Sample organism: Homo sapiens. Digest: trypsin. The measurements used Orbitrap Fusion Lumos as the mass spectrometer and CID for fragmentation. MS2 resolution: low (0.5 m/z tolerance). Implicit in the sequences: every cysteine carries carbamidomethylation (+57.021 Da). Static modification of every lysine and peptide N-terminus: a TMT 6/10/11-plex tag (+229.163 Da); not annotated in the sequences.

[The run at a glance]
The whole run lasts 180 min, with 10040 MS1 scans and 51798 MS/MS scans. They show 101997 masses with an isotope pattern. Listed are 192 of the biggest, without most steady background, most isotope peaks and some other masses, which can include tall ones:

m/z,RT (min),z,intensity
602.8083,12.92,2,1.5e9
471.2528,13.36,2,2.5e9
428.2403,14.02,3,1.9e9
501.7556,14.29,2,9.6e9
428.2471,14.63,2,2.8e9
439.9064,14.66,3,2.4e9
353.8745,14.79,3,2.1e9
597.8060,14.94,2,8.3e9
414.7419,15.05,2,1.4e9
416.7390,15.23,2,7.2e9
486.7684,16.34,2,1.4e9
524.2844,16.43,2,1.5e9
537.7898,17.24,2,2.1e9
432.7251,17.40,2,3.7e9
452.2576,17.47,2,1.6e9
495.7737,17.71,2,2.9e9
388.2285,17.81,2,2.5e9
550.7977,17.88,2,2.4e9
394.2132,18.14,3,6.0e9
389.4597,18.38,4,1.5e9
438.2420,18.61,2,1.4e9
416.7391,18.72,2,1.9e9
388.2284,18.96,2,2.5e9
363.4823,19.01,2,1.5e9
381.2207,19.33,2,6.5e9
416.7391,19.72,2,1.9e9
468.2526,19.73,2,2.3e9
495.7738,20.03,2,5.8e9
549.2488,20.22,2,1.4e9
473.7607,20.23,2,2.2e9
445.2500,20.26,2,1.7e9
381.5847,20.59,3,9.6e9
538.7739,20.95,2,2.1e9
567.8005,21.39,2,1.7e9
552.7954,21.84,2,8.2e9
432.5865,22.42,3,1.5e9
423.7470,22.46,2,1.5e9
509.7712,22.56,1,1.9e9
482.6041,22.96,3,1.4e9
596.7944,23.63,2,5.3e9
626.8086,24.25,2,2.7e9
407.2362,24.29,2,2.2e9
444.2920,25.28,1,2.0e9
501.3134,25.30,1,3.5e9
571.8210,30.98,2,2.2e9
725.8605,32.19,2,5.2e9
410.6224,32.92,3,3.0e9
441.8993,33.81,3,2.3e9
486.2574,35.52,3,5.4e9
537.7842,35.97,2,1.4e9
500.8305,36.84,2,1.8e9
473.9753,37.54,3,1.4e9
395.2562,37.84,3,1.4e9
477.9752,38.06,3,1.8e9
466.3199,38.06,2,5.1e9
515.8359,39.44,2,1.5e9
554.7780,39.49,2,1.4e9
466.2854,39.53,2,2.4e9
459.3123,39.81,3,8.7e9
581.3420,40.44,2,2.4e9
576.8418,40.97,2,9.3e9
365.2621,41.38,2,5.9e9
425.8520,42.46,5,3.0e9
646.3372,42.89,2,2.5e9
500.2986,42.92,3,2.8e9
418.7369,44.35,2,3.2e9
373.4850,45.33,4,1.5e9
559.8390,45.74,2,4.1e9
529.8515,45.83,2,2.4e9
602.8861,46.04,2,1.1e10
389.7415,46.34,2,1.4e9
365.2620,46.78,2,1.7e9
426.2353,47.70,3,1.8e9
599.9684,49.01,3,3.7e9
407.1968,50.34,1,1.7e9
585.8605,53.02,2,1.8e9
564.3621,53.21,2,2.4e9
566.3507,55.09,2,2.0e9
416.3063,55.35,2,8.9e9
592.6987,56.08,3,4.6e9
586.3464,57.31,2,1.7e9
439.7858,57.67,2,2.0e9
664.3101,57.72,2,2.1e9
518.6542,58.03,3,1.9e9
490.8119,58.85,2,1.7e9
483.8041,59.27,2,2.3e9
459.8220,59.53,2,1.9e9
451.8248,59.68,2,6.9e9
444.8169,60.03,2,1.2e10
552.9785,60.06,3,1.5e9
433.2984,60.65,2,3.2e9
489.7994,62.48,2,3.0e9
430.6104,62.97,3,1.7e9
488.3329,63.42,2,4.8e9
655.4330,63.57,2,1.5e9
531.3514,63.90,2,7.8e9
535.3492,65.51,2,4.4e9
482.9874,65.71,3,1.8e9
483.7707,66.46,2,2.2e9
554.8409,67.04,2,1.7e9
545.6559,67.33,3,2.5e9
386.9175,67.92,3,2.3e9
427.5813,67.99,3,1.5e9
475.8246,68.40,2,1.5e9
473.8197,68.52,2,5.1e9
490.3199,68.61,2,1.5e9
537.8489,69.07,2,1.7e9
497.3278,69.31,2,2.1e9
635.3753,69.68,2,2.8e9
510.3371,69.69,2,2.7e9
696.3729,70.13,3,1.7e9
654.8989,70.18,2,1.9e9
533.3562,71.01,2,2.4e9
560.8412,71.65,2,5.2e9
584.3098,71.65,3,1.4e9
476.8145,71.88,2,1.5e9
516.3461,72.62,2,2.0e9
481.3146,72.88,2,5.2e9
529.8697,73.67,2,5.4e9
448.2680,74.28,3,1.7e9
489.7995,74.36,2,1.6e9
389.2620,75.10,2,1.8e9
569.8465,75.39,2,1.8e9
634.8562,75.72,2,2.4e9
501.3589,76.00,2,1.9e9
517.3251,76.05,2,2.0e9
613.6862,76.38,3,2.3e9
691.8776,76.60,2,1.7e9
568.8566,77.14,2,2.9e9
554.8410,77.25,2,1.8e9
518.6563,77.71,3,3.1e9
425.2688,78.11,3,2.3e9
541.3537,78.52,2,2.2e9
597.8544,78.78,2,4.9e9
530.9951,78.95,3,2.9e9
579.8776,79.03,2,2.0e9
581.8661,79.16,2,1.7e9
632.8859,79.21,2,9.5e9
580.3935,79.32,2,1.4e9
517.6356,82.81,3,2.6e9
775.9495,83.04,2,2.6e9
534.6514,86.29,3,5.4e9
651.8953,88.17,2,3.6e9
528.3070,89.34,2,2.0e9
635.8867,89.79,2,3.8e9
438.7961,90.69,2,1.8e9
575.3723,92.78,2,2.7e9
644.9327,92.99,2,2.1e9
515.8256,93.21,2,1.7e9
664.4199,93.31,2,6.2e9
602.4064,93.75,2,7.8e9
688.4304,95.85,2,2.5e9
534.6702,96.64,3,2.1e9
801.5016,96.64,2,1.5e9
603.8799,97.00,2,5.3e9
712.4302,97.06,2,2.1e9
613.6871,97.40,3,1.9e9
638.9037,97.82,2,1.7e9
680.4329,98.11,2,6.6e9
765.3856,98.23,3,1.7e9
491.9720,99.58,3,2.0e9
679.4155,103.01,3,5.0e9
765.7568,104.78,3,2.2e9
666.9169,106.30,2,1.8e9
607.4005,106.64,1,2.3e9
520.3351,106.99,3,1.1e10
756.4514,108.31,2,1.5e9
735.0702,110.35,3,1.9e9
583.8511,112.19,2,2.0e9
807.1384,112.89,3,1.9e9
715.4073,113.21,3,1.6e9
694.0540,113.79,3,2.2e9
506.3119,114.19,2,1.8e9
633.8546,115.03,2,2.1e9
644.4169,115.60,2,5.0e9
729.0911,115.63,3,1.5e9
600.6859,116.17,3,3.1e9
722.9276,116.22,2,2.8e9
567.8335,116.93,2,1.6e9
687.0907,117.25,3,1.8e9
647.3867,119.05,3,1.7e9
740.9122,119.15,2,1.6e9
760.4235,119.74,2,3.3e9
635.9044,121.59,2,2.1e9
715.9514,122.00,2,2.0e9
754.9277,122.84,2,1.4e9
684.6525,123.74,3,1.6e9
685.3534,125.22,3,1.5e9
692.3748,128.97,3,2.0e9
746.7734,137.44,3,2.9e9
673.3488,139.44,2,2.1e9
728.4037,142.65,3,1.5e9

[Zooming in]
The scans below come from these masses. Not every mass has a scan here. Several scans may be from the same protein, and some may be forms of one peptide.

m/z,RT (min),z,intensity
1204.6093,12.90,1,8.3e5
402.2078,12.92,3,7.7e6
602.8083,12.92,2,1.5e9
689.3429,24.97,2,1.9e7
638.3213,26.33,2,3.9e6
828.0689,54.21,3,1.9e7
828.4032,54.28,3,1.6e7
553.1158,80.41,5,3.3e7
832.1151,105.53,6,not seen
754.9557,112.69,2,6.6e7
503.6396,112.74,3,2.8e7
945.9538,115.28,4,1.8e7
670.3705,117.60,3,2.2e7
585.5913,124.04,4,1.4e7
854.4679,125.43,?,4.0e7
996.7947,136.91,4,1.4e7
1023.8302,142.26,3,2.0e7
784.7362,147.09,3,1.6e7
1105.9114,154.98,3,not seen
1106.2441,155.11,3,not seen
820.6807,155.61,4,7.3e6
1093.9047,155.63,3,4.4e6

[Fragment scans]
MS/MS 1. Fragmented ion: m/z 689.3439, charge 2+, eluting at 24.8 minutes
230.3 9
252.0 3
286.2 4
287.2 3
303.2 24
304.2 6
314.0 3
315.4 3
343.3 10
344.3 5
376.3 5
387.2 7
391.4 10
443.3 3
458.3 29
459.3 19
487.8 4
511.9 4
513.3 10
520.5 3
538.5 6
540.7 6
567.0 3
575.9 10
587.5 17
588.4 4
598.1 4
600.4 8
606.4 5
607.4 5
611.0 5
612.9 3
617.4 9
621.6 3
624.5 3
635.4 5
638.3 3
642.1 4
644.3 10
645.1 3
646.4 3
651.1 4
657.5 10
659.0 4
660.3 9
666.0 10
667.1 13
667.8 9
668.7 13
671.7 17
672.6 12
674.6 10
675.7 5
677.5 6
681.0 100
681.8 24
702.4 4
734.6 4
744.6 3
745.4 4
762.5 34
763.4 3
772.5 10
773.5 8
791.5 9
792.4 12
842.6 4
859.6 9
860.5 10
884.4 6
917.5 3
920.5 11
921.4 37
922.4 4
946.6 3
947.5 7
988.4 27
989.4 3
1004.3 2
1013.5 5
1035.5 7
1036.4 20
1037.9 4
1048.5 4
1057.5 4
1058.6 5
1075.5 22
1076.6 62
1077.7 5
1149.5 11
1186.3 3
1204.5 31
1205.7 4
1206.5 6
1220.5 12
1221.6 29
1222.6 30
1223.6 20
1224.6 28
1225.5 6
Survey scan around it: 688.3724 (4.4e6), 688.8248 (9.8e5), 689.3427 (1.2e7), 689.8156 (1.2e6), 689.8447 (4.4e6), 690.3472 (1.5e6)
Fragment matches:
458.3 → b2
303.2 → y2
1075.5 → b8
587.5 → b3
920.5 → y8
343.3 → b1
772.5 → b5
660.3 → y6-NH3
859.6 → b6
791.5 → y7
1035.5 → y9
606.4 → y5
1058.6 → b8-NH3
588.4 → b3 isotope
1057.5 → b8-H2O
286.2 → y2-NH3
946.6 → b7
Possible peptides:
* IDENASSEQR (prob. 0.99)
From: E1A-binding protein p400 (EP400, Q96L91)

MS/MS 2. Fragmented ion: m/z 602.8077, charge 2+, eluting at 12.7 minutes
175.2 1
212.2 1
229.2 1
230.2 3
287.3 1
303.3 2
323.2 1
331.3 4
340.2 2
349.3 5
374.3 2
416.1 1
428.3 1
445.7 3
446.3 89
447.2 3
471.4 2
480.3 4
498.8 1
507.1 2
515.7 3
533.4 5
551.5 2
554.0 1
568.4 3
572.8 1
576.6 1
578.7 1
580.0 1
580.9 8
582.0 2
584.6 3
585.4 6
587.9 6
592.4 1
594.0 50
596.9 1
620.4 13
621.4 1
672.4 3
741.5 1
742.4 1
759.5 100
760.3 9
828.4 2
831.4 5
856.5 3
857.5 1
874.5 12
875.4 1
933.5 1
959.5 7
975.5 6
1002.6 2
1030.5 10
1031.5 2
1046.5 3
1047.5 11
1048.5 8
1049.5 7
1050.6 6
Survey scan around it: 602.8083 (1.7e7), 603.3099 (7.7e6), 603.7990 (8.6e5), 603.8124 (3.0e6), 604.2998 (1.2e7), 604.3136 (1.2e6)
Fragment matches:
759.5 → y7
446.3 → b2
594.0 → p-H2O 2+
620.4 → b4
874.5 → y8
1030.5 → b8
760.3 → y7 isotope
959.5 → b7
585.4 → y5
831.4 → b6
533.4 → b3
331.3 → b1
447.2 → b2 isotope
856.5 → y8-H2O
672.4 → y6
568.4 → y5-NH3
374.3 → y3
1031.5 → b8 isotope
875.4 → y8 isotope
621.4 → b4 isotope
175.2 → y1
Possible peptides:
* TDSSPNQAR (prob. 0.99)
From: Polypyrimidine tract-binding protein 1 (PTBP1, P26599)

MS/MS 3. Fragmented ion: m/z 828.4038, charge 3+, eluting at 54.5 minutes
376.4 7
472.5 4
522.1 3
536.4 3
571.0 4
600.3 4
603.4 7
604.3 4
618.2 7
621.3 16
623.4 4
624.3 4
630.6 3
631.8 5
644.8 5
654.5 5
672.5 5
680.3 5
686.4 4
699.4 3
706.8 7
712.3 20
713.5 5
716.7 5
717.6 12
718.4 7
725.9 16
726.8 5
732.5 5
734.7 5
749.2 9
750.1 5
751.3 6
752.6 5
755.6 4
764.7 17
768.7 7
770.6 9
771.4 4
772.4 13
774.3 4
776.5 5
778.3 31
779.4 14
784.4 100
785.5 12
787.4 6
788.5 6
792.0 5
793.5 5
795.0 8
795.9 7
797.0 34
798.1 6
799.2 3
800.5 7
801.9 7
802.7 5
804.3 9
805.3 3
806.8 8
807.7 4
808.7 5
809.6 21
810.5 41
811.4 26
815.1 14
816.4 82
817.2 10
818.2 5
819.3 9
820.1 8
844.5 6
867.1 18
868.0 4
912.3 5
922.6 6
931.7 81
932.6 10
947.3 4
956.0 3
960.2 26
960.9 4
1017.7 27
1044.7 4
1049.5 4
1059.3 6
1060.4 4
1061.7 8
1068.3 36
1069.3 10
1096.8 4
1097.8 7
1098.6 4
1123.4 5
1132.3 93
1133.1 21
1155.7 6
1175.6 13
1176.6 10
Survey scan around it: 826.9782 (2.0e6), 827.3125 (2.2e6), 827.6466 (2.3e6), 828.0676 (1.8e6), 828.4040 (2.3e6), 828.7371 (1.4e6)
Fragment matches:
1132.3 → b17 2+
931.7 → b13 2+
1068.3 → b16 2+
1017.7 → b15 2+
960.2 → b14 2+
712.3 → y11 2+
867.1 → b12 2+
621.3 → y6
1175.6 → b9 or b18 2+
819.3 → y8-H2O
844.5 → b6
686.4 → b4
Possible peptides:
* NEVNGTSEDIKSEGDTQSN with an M+1 precursor (prob. 0.99)
From: Luc7-like protein 3 (LUC7L3, O95232)

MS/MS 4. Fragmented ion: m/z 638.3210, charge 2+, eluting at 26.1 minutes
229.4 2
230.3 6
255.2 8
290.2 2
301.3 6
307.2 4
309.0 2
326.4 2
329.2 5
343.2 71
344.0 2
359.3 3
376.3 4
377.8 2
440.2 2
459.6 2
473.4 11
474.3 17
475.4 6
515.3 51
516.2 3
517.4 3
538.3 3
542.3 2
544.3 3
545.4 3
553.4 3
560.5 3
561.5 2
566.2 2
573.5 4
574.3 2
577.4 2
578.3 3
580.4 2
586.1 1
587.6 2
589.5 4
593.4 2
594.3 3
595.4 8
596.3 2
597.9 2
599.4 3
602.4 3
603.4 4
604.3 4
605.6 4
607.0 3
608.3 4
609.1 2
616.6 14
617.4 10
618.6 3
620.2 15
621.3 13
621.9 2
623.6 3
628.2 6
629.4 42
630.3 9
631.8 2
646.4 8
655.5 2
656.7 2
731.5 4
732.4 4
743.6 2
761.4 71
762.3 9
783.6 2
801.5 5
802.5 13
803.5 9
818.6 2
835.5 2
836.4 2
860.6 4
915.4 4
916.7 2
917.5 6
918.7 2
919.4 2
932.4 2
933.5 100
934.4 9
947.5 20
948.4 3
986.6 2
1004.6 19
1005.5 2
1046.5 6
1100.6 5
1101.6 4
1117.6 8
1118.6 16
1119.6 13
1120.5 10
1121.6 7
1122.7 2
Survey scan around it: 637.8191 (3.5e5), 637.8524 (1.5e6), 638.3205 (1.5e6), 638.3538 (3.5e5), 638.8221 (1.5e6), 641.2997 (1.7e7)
Fragment matches:
933.5 → b7
343.2 → y3
761.4 → b5
515.3 → y5
629.4 → p-H2O 2+
947.5 → y9
1004.6 → b8
474.3 → y9 2+
934.4 → b7 isotope
762.3 → b5 isotope
630.3 → y6
255.2 → y2-NH3
646.4 → b4
301.3 → a1
801.5 → b6-NH3
329.2 → b1
915.4 → b7-H2O
517.4 → b3
948.4 → y9 isotope
516.2 → y5 isotope
986.6 → b8-H2O
1005.5 → b8 isotope
Possible peptides:
* VSTEN[Deamidated]GDAPR (prob. 0.99)
From: Brefeldin A-inhibited guanine nucleotide-exchange protein 2 (ARFGEF2, Q9Y6D5)

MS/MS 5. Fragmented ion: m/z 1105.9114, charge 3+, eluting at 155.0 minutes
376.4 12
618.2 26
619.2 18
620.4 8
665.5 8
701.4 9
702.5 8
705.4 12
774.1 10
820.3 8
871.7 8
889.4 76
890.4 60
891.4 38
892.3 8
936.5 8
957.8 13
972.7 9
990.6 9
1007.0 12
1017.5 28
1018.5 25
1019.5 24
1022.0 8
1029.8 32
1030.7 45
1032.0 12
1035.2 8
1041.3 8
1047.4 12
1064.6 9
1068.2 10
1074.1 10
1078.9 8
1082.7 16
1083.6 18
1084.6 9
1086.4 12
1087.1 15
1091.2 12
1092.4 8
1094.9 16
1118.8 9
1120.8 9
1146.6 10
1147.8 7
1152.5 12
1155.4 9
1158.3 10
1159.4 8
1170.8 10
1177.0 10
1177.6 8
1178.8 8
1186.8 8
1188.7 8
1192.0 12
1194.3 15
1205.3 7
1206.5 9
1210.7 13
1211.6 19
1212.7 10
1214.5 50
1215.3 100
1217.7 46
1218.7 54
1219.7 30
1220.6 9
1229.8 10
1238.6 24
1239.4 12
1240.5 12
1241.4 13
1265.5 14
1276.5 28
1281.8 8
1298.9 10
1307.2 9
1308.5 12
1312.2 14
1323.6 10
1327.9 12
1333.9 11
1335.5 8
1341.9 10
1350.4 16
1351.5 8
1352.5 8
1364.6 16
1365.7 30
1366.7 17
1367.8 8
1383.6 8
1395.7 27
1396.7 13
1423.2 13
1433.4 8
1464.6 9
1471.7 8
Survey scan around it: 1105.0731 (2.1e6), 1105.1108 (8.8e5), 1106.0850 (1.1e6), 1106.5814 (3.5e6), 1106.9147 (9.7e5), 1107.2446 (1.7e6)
Fragment matches:
889.4 → y8
1214.5 → b20 2+
1217.7 → b10
1029.8 → b17 2+
1017.5 → y9
618.2 → y5
705.4 → y6
701.4 → b5
871.7 → y15 2+
1205.3 → b20-H2O 2+
Possible peptides:
* TSLAVECGAVFPLLEQLLQQPSSPSCVR (prob. 0.90)
From: Importin-13 (IPO13, O94829)

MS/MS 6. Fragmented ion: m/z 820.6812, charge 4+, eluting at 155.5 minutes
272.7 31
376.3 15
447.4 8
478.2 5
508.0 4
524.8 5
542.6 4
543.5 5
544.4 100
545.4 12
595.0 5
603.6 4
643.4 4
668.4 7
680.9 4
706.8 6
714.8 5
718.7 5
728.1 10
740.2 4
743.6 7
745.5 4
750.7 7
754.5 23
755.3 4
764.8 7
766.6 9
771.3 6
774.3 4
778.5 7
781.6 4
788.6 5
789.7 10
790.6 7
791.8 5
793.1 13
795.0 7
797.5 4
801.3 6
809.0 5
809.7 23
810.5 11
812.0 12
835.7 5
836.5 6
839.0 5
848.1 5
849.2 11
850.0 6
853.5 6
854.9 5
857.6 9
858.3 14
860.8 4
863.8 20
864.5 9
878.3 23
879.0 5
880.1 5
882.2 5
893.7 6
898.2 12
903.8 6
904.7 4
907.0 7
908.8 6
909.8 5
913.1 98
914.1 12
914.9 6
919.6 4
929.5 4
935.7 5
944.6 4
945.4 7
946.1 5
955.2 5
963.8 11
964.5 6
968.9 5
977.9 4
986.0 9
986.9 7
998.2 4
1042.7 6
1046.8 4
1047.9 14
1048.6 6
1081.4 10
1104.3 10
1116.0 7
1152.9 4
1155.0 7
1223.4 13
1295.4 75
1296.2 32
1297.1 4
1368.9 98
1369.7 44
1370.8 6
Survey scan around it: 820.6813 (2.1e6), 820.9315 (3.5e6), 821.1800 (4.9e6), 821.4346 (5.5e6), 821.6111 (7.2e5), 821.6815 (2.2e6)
Fragment matches:
544.4 → y3
913.1 → y16 2+ or b24 3+
1368.9 → b24 2+
1295.4 → b23 2+
272.7 → y3 2+
878.3 → y15 2+
376.3 → y1
1047.9 → b18 2+
793.1 → y13 2+
1223.4 → b21 2+
545.4 → y3 isotope
898.2 → b15 2+
728.1 → b11 2+
1081.4 → y19 2+
1104.3 → b19 2+
447.4 → y2
1048.6 → b7
774.3 → b5
Possible peptides:
* ENSTLNCASFTAGIVEAVLTHSGFPAK (prob. 0.99)
From: Trafficking protein particle complex subunit 5 (TRAPPC5, Q8IUR0)

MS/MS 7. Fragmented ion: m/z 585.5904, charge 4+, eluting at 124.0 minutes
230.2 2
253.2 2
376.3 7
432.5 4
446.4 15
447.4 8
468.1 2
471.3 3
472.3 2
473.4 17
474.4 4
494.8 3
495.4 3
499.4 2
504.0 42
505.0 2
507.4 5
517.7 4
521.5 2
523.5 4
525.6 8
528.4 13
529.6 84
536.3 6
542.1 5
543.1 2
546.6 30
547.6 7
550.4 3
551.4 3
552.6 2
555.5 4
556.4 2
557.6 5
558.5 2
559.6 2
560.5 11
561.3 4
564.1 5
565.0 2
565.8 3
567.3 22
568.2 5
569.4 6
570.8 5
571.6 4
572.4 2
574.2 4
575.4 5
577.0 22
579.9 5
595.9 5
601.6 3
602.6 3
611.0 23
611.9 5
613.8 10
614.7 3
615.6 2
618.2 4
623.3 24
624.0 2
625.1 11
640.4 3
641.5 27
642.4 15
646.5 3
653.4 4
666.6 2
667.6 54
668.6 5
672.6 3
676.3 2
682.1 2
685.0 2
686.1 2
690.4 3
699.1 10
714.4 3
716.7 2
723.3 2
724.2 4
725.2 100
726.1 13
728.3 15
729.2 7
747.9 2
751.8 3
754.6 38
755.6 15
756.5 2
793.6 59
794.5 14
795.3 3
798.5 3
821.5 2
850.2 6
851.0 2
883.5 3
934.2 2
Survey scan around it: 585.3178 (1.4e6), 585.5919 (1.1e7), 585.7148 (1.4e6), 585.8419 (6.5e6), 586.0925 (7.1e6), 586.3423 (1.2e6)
Fragment matches:
725.2 → y10 2+
529.6 → y11 3+
793.6 → y11 2+
667.6 → y9 2+
504.0 → b8 2+
754.6 → b6
546.6 → y7 2+
641.5 → b5
623.3 → b15 3+ or b5-H2O
611.0 → y8 2+
567.3 → y12 3+
473.4 → y2
446.4 → b7 2+
755.6 → b6 isotope
642.4 → b5 isotope
528.4 → b4
625.1 → b10 2+
560.5 → b9 2+
376.3 → y1
474.4 → y2 isotope
471.3 → b3
Possible peptides:
* AGLGILHDIEGIRYEPK (prob. 0.99)
From: tRNA N6-adenosine threonylcarbamoyltransferase, mitochondrial (OSGEPL1, Q9H4B0)

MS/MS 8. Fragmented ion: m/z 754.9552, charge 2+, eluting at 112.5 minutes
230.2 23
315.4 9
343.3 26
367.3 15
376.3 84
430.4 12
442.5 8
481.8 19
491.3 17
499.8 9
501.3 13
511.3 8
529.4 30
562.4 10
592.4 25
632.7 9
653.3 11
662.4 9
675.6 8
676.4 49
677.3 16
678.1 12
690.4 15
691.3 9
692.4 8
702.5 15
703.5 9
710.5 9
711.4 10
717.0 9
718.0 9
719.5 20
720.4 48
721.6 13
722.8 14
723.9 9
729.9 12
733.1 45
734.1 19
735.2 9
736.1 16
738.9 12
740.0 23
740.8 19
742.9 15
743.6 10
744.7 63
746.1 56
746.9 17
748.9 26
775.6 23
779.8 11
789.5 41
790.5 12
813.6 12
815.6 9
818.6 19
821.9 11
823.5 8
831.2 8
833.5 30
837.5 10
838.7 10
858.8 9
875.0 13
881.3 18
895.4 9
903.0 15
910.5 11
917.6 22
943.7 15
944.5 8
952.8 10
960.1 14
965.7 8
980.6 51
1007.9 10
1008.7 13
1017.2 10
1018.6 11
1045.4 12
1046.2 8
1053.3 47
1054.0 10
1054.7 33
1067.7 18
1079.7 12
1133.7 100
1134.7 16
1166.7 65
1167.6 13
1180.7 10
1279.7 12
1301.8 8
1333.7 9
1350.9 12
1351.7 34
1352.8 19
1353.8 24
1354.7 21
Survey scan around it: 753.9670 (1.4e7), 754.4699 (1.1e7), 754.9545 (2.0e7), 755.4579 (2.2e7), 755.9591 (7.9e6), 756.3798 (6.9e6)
Fragment matches:
1133.7 → b8
376.3 → y1
1166.7 → y8
746.1 → p-H2O 2+
980.6 → y6
676.4 → b4
720.4 → y4
789.5 → b5
833.5 → y5
529.4 → b3
343.3 → b1
592.4 → y3
917.6 → b6
491.3 → y2
1134.7 → b8 isotope
677.3 → b4 isotope
501.3 → a3
721.6 → y4 isotope
1167.6 → y8 isotope
790.5 → b5 isotope
430.4 → b2
1079.7 → y7
1018.6 → b7
Possible peptides:
* ISVFIQTDK (prob. 0.99)
From: CD109 antigen (CD109, Q6YHK3)

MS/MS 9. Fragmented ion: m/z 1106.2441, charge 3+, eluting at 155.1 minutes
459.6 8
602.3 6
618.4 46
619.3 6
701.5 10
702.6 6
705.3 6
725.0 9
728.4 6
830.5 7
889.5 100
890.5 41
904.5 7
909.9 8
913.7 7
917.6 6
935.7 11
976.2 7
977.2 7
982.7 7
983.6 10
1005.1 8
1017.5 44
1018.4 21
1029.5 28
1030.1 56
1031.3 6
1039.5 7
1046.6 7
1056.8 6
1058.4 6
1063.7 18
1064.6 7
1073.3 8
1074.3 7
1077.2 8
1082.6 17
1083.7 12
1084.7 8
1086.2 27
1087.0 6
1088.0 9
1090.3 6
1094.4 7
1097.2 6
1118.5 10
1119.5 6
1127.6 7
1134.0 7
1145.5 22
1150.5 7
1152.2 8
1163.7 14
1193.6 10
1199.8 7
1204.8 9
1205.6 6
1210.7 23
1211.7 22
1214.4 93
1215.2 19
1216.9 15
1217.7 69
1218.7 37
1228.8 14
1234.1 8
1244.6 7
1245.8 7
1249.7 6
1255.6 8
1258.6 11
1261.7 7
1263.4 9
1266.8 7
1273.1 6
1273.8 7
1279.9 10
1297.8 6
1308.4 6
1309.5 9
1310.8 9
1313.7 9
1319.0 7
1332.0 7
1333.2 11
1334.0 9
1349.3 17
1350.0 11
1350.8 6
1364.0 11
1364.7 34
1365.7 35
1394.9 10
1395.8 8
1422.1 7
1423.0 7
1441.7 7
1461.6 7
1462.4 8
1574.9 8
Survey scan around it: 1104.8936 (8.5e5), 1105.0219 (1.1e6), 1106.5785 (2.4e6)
Fragment matches:
889.5 → y8
1214.4 → b20 2+
1217.7 → b10
618.4 → y5
1017.5 → y9
890.5 → y8 isotope
1218.7 → b10 isotope
1365.7 → b11 isotope
1364.7 → b11
1029.5 → b8-H2O or b17 2+
1086.2 → b18 2+
1145.5 → y10
1018.4 → y9 isotope
1163.7 → y21 2+
1350.0 → b23 2+
1258.6 → y11
1118.5 → b9
701.5 → b5
1574.9 → b13
1127.6 → y10-H2O
830.5 → b6
619.3 → y5 isotope
705.3 → y6
602.3 → b4
1119.5 → b9 isotope
1308.4 → y23 2+
Possible peptides:
* TSLAVECGAVFPLLEQLLQQPSSPSCVR with an M+1 precursor (prob. 0.98)
From: Importin-13 (IPO13, O94829)

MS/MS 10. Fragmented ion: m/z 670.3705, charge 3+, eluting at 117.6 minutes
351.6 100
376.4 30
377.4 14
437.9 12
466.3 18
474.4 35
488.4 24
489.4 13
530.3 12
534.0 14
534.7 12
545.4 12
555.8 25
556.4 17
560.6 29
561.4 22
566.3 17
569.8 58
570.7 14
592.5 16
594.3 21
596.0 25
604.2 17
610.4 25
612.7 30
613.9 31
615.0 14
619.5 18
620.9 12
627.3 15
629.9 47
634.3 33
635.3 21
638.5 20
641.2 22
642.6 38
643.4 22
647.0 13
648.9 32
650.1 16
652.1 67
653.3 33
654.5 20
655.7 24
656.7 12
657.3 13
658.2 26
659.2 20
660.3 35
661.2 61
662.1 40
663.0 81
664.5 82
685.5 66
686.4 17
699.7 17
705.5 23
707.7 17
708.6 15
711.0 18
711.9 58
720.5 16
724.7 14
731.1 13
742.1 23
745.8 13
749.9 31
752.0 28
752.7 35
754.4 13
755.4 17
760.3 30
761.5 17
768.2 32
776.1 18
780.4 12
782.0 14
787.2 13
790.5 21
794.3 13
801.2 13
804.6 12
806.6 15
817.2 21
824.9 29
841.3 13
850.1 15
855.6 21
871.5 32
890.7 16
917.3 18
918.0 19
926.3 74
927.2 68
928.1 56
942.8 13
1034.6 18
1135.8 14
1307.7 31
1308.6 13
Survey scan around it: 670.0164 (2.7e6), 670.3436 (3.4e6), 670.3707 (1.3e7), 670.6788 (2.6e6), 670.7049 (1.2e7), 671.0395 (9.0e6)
Fragment matches:
664.5 → p-H2O 3+
663.0 → b7 2+
685.5 → y5
711.9 → y11 2+ or b8 2+
569.8 → b6 2+
768.2 → b9 2+
871.5 → y6
1307.7 → y10
824.9 → b10 2+
488.4 → b5 2+
1034.6 → y7
686.4 → y5 isotope
1135.8 → y8
1308.6 → y10 isotope
437.9 → b4 2+
Possible peptides:
* KDTATYWPLNWR (prob. 0.99)
From: Putative E3 ubiquitin-protein ligase UBR7 (UBR7, Q8N806)

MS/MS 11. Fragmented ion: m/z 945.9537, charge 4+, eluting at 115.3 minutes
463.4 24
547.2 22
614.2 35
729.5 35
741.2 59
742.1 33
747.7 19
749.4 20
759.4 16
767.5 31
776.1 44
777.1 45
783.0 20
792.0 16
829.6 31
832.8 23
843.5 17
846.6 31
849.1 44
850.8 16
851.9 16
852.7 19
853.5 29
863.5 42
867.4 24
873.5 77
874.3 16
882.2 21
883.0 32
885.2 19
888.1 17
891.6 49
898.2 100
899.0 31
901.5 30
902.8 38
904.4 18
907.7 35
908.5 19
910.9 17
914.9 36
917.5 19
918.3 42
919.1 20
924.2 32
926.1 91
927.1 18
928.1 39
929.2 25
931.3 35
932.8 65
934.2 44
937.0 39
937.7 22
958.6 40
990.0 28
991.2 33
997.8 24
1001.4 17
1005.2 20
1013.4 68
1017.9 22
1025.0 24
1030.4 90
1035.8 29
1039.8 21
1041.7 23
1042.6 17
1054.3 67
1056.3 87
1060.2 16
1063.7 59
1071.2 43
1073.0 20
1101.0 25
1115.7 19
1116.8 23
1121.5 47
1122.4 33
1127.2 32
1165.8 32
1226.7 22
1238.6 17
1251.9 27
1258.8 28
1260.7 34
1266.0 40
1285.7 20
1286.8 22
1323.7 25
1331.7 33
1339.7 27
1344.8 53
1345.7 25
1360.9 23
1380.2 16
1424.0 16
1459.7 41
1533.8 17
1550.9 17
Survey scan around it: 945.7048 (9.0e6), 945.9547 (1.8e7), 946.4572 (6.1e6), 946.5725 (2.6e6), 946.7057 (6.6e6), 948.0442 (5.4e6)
Fragment matches:
1056.3 → b17 2+
1121.5 → b8
863.5 → y6
1459.7 → b26 2+
1266.0 → b21 2+
1122.4 → b8 isotope
1165.8 → b19 2+
463.4 → y2
749.4 → y5
917.5 → y7-NH3 or b15-H2O 2+
792.0 → b12 2+
1424.0 → b25 2+
Possible peptides:
* RGSDELFSTCVTN[Deamidated]GPFIMSSNSASAANGNDSK (prob. 0.50)
* RGSDELFSTCVTNGPFIMSSNSASAANGNDSK with an M+1 precursor (prob. 0.35)
* RGSDELFSTCVTNGPFIMSSN[Deamidated]SASAANGNDSK (prob. 0.05)
From: Polypyrimidine tract-binding protein 1 (PTBP1, P26599)

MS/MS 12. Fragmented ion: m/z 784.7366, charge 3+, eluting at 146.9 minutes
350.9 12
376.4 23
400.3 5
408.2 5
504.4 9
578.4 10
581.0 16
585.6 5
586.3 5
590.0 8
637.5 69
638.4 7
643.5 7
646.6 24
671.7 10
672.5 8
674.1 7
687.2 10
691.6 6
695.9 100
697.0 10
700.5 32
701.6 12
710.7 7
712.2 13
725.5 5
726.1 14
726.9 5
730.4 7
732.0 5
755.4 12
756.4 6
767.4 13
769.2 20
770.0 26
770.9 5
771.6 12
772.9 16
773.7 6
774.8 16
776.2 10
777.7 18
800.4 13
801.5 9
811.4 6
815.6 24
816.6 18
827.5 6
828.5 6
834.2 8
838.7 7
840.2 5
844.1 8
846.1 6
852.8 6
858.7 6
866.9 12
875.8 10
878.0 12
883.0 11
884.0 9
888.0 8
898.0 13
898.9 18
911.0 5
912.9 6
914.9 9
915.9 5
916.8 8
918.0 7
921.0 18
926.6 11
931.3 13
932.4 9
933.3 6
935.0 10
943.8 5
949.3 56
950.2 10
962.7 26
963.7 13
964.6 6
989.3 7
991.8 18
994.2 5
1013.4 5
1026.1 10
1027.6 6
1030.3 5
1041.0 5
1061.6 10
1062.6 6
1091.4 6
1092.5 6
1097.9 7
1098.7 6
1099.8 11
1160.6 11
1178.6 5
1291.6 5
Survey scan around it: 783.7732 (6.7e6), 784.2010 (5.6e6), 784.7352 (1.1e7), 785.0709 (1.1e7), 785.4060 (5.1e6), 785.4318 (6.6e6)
Fragment matches:
695.9 → b9 2+
637.5 → b8-H2O 2+
700.5 → y4
962.7 → y6
646.6 → b8 2+
815.6 → y5
376.4 → y1
581.0 → b7-H2O 2+
963.7 → y6 isotope
350.9 → y4 2+
701.6 → y4 isotope
1160.6 → b7-H2O
1061.6 → y7
875.8 → b12 2+
504.4 → y2
590.0 → b7 2+
1062.6 → y7 isotope
1291.6 → b8
1178.6 → b7
Possible peptides:
* EDCFFYSLVFDPVQK (prob. 0.90)
From: Metastasis-associated protein MTA2 (MTA2, O94776)

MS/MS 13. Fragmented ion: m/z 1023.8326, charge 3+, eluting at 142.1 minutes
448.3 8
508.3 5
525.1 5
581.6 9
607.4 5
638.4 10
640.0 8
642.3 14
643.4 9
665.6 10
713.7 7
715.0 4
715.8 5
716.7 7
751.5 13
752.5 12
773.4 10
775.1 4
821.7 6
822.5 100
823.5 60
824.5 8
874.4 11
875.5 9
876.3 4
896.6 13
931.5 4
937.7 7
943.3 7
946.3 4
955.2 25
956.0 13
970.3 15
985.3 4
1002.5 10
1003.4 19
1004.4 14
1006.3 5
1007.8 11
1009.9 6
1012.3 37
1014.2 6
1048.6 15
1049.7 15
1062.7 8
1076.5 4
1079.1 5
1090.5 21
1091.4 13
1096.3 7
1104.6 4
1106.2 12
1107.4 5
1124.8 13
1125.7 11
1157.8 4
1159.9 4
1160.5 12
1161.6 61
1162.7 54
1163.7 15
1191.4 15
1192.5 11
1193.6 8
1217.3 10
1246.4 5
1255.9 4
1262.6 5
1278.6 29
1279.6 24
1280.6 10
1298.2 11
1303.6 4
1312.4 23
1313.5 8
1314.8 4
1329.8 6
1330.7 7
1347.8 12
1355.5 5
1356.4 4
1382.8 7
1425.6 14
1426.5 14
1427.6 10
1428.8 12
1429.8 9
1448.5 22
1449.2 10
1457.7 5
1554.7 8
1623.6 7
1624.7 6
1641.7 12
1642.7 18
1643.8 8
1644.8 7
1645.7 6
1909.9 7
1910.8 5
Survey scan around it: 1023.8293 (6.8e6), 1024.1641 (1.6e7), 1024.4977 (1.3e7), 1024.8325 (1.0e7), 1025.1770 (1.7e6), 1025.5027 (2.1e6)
Fragment matches:
822.5 → b5
1161.6 → b8
823.5 → b5 isotope
1162.7 → b8 isotope
1278.6 → y12
955.2 → y18 2+
1279.6 → y12 isotope
1448.5 → b25 2+
1090.5 → y10
1003.4 → y9
1191.4 → y11
1048.6 → b7
642.3 → y6
1425.6 → y13
1426.5 → y13 isotope
1004.4 → y9 isotope
1124.8 → y21 2+
751.5 → b4
1091.4 → y10 isotope
896.6 → b14 2+
1428.8 → b11
1641.7 → y15
874.4 → y8
1192.5 → y11 isotope
638.4 → b3
773.4 → y7
1002.5 → y19-H2O 2+
665.6 → b10 2+
1429.8 → b11 isotope
448.3 → y4
640.0 → y12 2+
1554.7 → y14
1329.8 → b10
821.7 → y15 2+
Possible peptides:
* FNFLAPELPAVSEFSTSETMGHSADR (prob. 0.99)
From: Trifunctional enzyme subunit beta, mitochondrial (HADHB, P55084)

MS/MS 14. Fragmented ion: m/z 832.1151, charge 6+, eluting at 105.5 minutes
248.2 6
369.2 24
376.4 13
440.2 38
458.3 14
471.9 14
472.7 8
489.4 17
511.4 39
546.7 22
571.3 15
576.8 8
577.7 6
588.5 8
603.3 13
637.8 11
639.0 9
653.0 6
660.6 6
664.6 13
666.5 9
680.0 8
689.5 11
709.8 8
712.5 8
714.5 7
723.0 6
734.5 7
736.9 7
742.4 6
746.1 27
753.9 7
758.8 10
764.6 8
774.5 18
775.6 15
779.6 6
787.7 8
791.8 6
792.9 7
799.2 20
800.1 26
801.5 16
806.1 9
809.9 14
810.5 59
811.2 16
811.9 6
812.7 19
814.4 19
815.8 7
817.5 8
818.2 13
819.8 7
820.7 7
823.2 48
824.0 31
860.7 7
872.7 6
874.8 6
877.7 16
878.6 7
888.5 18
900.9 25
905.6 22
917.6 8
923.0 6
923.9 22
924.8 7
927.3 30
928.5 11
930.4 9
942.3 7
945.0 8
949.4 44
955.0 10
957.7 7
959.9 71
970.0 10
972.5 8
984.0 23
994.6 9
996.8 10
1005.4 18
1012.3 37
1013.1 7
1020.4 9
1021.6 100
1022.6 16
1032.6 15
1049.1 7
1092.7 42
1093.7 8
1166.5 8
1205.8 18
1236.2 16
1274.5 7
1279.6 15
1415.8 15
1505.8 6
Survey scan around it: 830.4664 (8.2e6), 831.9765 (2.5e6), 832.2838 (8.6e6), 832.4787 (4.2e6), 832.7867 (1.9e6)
Fragment matches: none
Possible peptides: no confident match

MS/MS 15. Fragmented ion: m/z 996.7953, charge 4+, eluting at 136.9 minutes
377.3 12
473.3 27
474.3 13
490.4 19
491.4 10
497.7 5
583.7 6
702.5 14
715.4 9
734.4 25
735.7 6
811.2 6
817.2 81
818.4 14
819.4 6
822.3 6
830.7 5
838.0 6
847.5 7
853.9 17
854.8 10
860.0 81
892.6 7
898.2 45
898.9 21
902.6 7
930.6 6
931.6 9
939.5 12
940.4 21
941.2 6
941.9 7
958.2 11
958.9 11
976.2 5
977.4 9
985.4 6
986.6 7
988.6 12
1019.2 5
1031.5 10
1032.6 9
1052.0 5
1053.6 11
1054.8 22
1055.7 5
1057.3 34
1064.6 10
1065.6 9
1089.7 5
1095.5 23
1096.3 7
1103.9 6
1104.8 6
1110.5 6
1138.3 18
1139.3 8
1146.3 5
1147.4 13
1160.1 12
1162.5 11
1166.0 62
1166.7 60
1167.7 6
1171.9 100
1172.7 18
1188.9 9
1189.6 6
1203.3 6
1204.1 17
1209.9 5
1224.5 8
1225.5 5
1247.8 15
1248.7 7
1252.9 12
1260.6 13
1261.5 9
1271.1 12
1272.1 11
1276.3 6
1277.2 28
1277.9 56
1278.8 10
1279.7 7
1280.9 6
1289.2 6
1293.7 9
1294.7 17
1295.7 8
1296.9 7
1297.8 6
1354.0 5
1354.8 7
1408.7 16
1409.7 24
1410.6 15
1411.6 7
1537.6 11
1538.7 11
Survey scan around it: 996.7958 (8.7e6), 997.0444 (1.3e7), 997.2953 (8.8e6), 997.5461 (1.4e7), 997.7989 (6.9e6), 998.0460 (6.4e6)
Fragment matches:
860.0 → y17 3+
1166.0 → y25 3+ or y6
1166.7 → y15-H2O 2+
898.2 → y18 3+
473.3 → y2
490.4 → b2
1408.7 → b10
702.5 → b4
939.5 → y13 2+
377.3 → b1
1537.6 → b11
1538.7 → b11 isotope
1064.6 → y5
1031.5 → b7
1293.7 → b9
1224.5 → y16 2+
1103.9 → b15 2+
1354.0 → b20 2+
830.7 → y3
Possible peptides:
* FIPDDITFDDEPKDVASEVNLTAYKPK (prob. 0.99)
From: ESF1 homolog (ESF1, Q9H501)

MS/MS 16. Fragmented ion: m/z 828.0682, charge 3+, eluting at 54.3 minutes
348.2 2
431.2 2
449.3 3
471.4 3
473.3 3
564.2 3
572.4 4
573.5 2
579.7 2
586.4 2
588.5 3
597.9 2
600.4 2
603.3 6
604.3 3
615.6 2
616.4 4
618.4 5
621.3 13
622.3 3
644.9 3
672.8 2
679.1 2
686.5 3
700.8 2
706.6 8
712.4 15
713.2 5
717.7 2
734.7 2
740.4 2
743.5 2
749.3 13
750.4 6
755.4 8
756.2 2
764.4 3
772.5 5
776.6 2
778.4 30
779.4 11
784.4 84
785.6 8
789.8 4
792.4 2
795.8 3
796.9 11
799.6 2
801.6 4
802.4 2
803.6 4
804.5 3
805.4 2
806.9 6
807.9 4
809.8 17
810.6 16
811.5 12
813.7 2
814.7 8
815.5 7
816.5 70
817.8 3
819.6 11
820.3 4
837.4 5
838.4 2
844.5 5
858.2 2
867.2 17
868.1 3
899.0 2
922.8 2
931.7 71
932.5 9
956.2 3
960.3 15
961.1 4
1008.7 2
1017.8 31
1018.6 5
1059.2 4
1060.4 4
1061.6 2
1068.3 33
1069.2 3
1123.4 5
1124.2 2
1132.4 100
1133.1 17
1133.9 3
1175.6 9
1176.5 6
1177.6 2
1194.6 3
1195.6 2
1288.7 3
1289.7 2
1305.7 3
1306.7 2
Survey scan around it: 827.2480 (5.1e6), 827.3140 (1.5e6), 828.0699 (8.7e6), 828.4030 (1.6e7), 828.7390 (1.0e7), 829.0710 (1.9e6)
Fragment matches:
1132.4 → b17 2+
931.7 → b13 2+ or b7
816.5 → a6
1068.3 → b16 2+
1017.8 → b15 2+
867.2 → b12 2+
960.3 → b14 2+
621.3 → y6
1175.6 → b9 or b18 2+
603.3 → y6-H2O
837.4 → y8
844.5 → b6
572.4 → b3
1288.7 → b10
956.2 → y16 2+
1194.6 → y9
449.3 → y4
686.5 → b4
564.2 → y5
473.3 → b2
622.3 → y6 isotope
743.5 → b5
838.4 → y8 isotope
776.6 → y12 2+
1289.7 → b10 isotope
1195.6 → y9 isotope
573.5 → b3 isotope
Possible peptides:
* NEVNGTSEDIKSEGDTQSN (prob. 0.99)
From: Luc7-like protein 3 (LUC7L3, O95232)

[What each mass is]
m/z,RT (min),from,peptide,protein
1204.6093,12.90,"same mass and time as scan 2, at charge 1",TDSSPNQAR,PTBP1
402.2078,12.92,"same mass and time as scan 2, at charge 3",TDSSPNQAR,PTBP1
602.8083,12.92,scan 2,TDSSPNQAR,PTBP1
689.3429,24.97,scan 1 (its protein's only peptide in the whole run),IDENASSEQR,EP400 (rests on one peptide)
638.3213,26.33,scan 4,VSTEN[Deamidated]GDAPR,ARFGEF2
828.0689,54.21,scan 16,NEVNGTSEDIKSEGDTQSN,LUC7L3
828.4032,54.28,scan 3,NEVNGTSEDIKSEGDTQSN with an M+1 precursor,LUC7L3
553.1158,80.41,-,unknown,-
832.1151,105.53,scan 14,unknown,-
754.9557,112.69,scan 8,ISVFIQTDK,CD109
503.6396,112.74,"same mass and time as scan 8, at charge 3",ISVFIQTDK,CD109
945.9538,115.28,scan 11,RGSDELFSTCVTN[Deamidated]GPFIMSSNSASAANGNDSK (modification uncertain),PTBP1
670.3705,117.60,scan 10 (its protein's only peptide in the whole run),KDTATYWPLNWR,UBR7 (rests on one peptide)
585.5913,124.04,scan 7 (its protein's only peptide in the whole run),AGLGILHDIEGIRYEPK,OSGEPL1 (rests on one peptide)
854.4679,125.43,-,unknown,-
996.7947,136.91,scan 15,FIPDDITFDDEPKDVASEVNLTAYKPK,ESF1
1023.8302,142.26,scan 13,FNFLAPELPAVSEFSTSETMGHSADR,HADHB
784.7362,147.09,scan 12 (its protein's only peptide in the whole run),EDCFFYSLVFDPVQK,MTA2 (rests on one peptide)
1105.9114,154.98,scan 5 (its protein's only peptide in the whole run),TSLAVECGAVFPLLEQLLQQPSSPSCVR,IPO13 (rests on one peptide)
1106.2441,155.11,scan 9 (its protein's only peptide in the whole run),TSLAVECGAVFPLLEQLLQQPSSPSCVR with an M+1 precursor,IPO13 (rests on one peptide)
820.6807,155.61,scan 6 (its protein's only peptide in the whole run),ENSTLNCASFTAGIVEAVLTHSGFPAK,TRAPPC5 (rests on one peptide)
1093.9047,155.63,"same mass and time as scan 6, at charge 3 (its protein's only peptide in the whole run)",ENSTLNCASFTAGIVEAVLTHSGFPAK,TRAPPC5 (rests on one peptide)

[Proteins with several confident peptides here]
- Scans 2 and 11: 2 peptides of Polypyrimidine tract-binding protein 1 (PTBP1, P26599). These scans cover residues 14-45 and 138-146 of its 557 residues.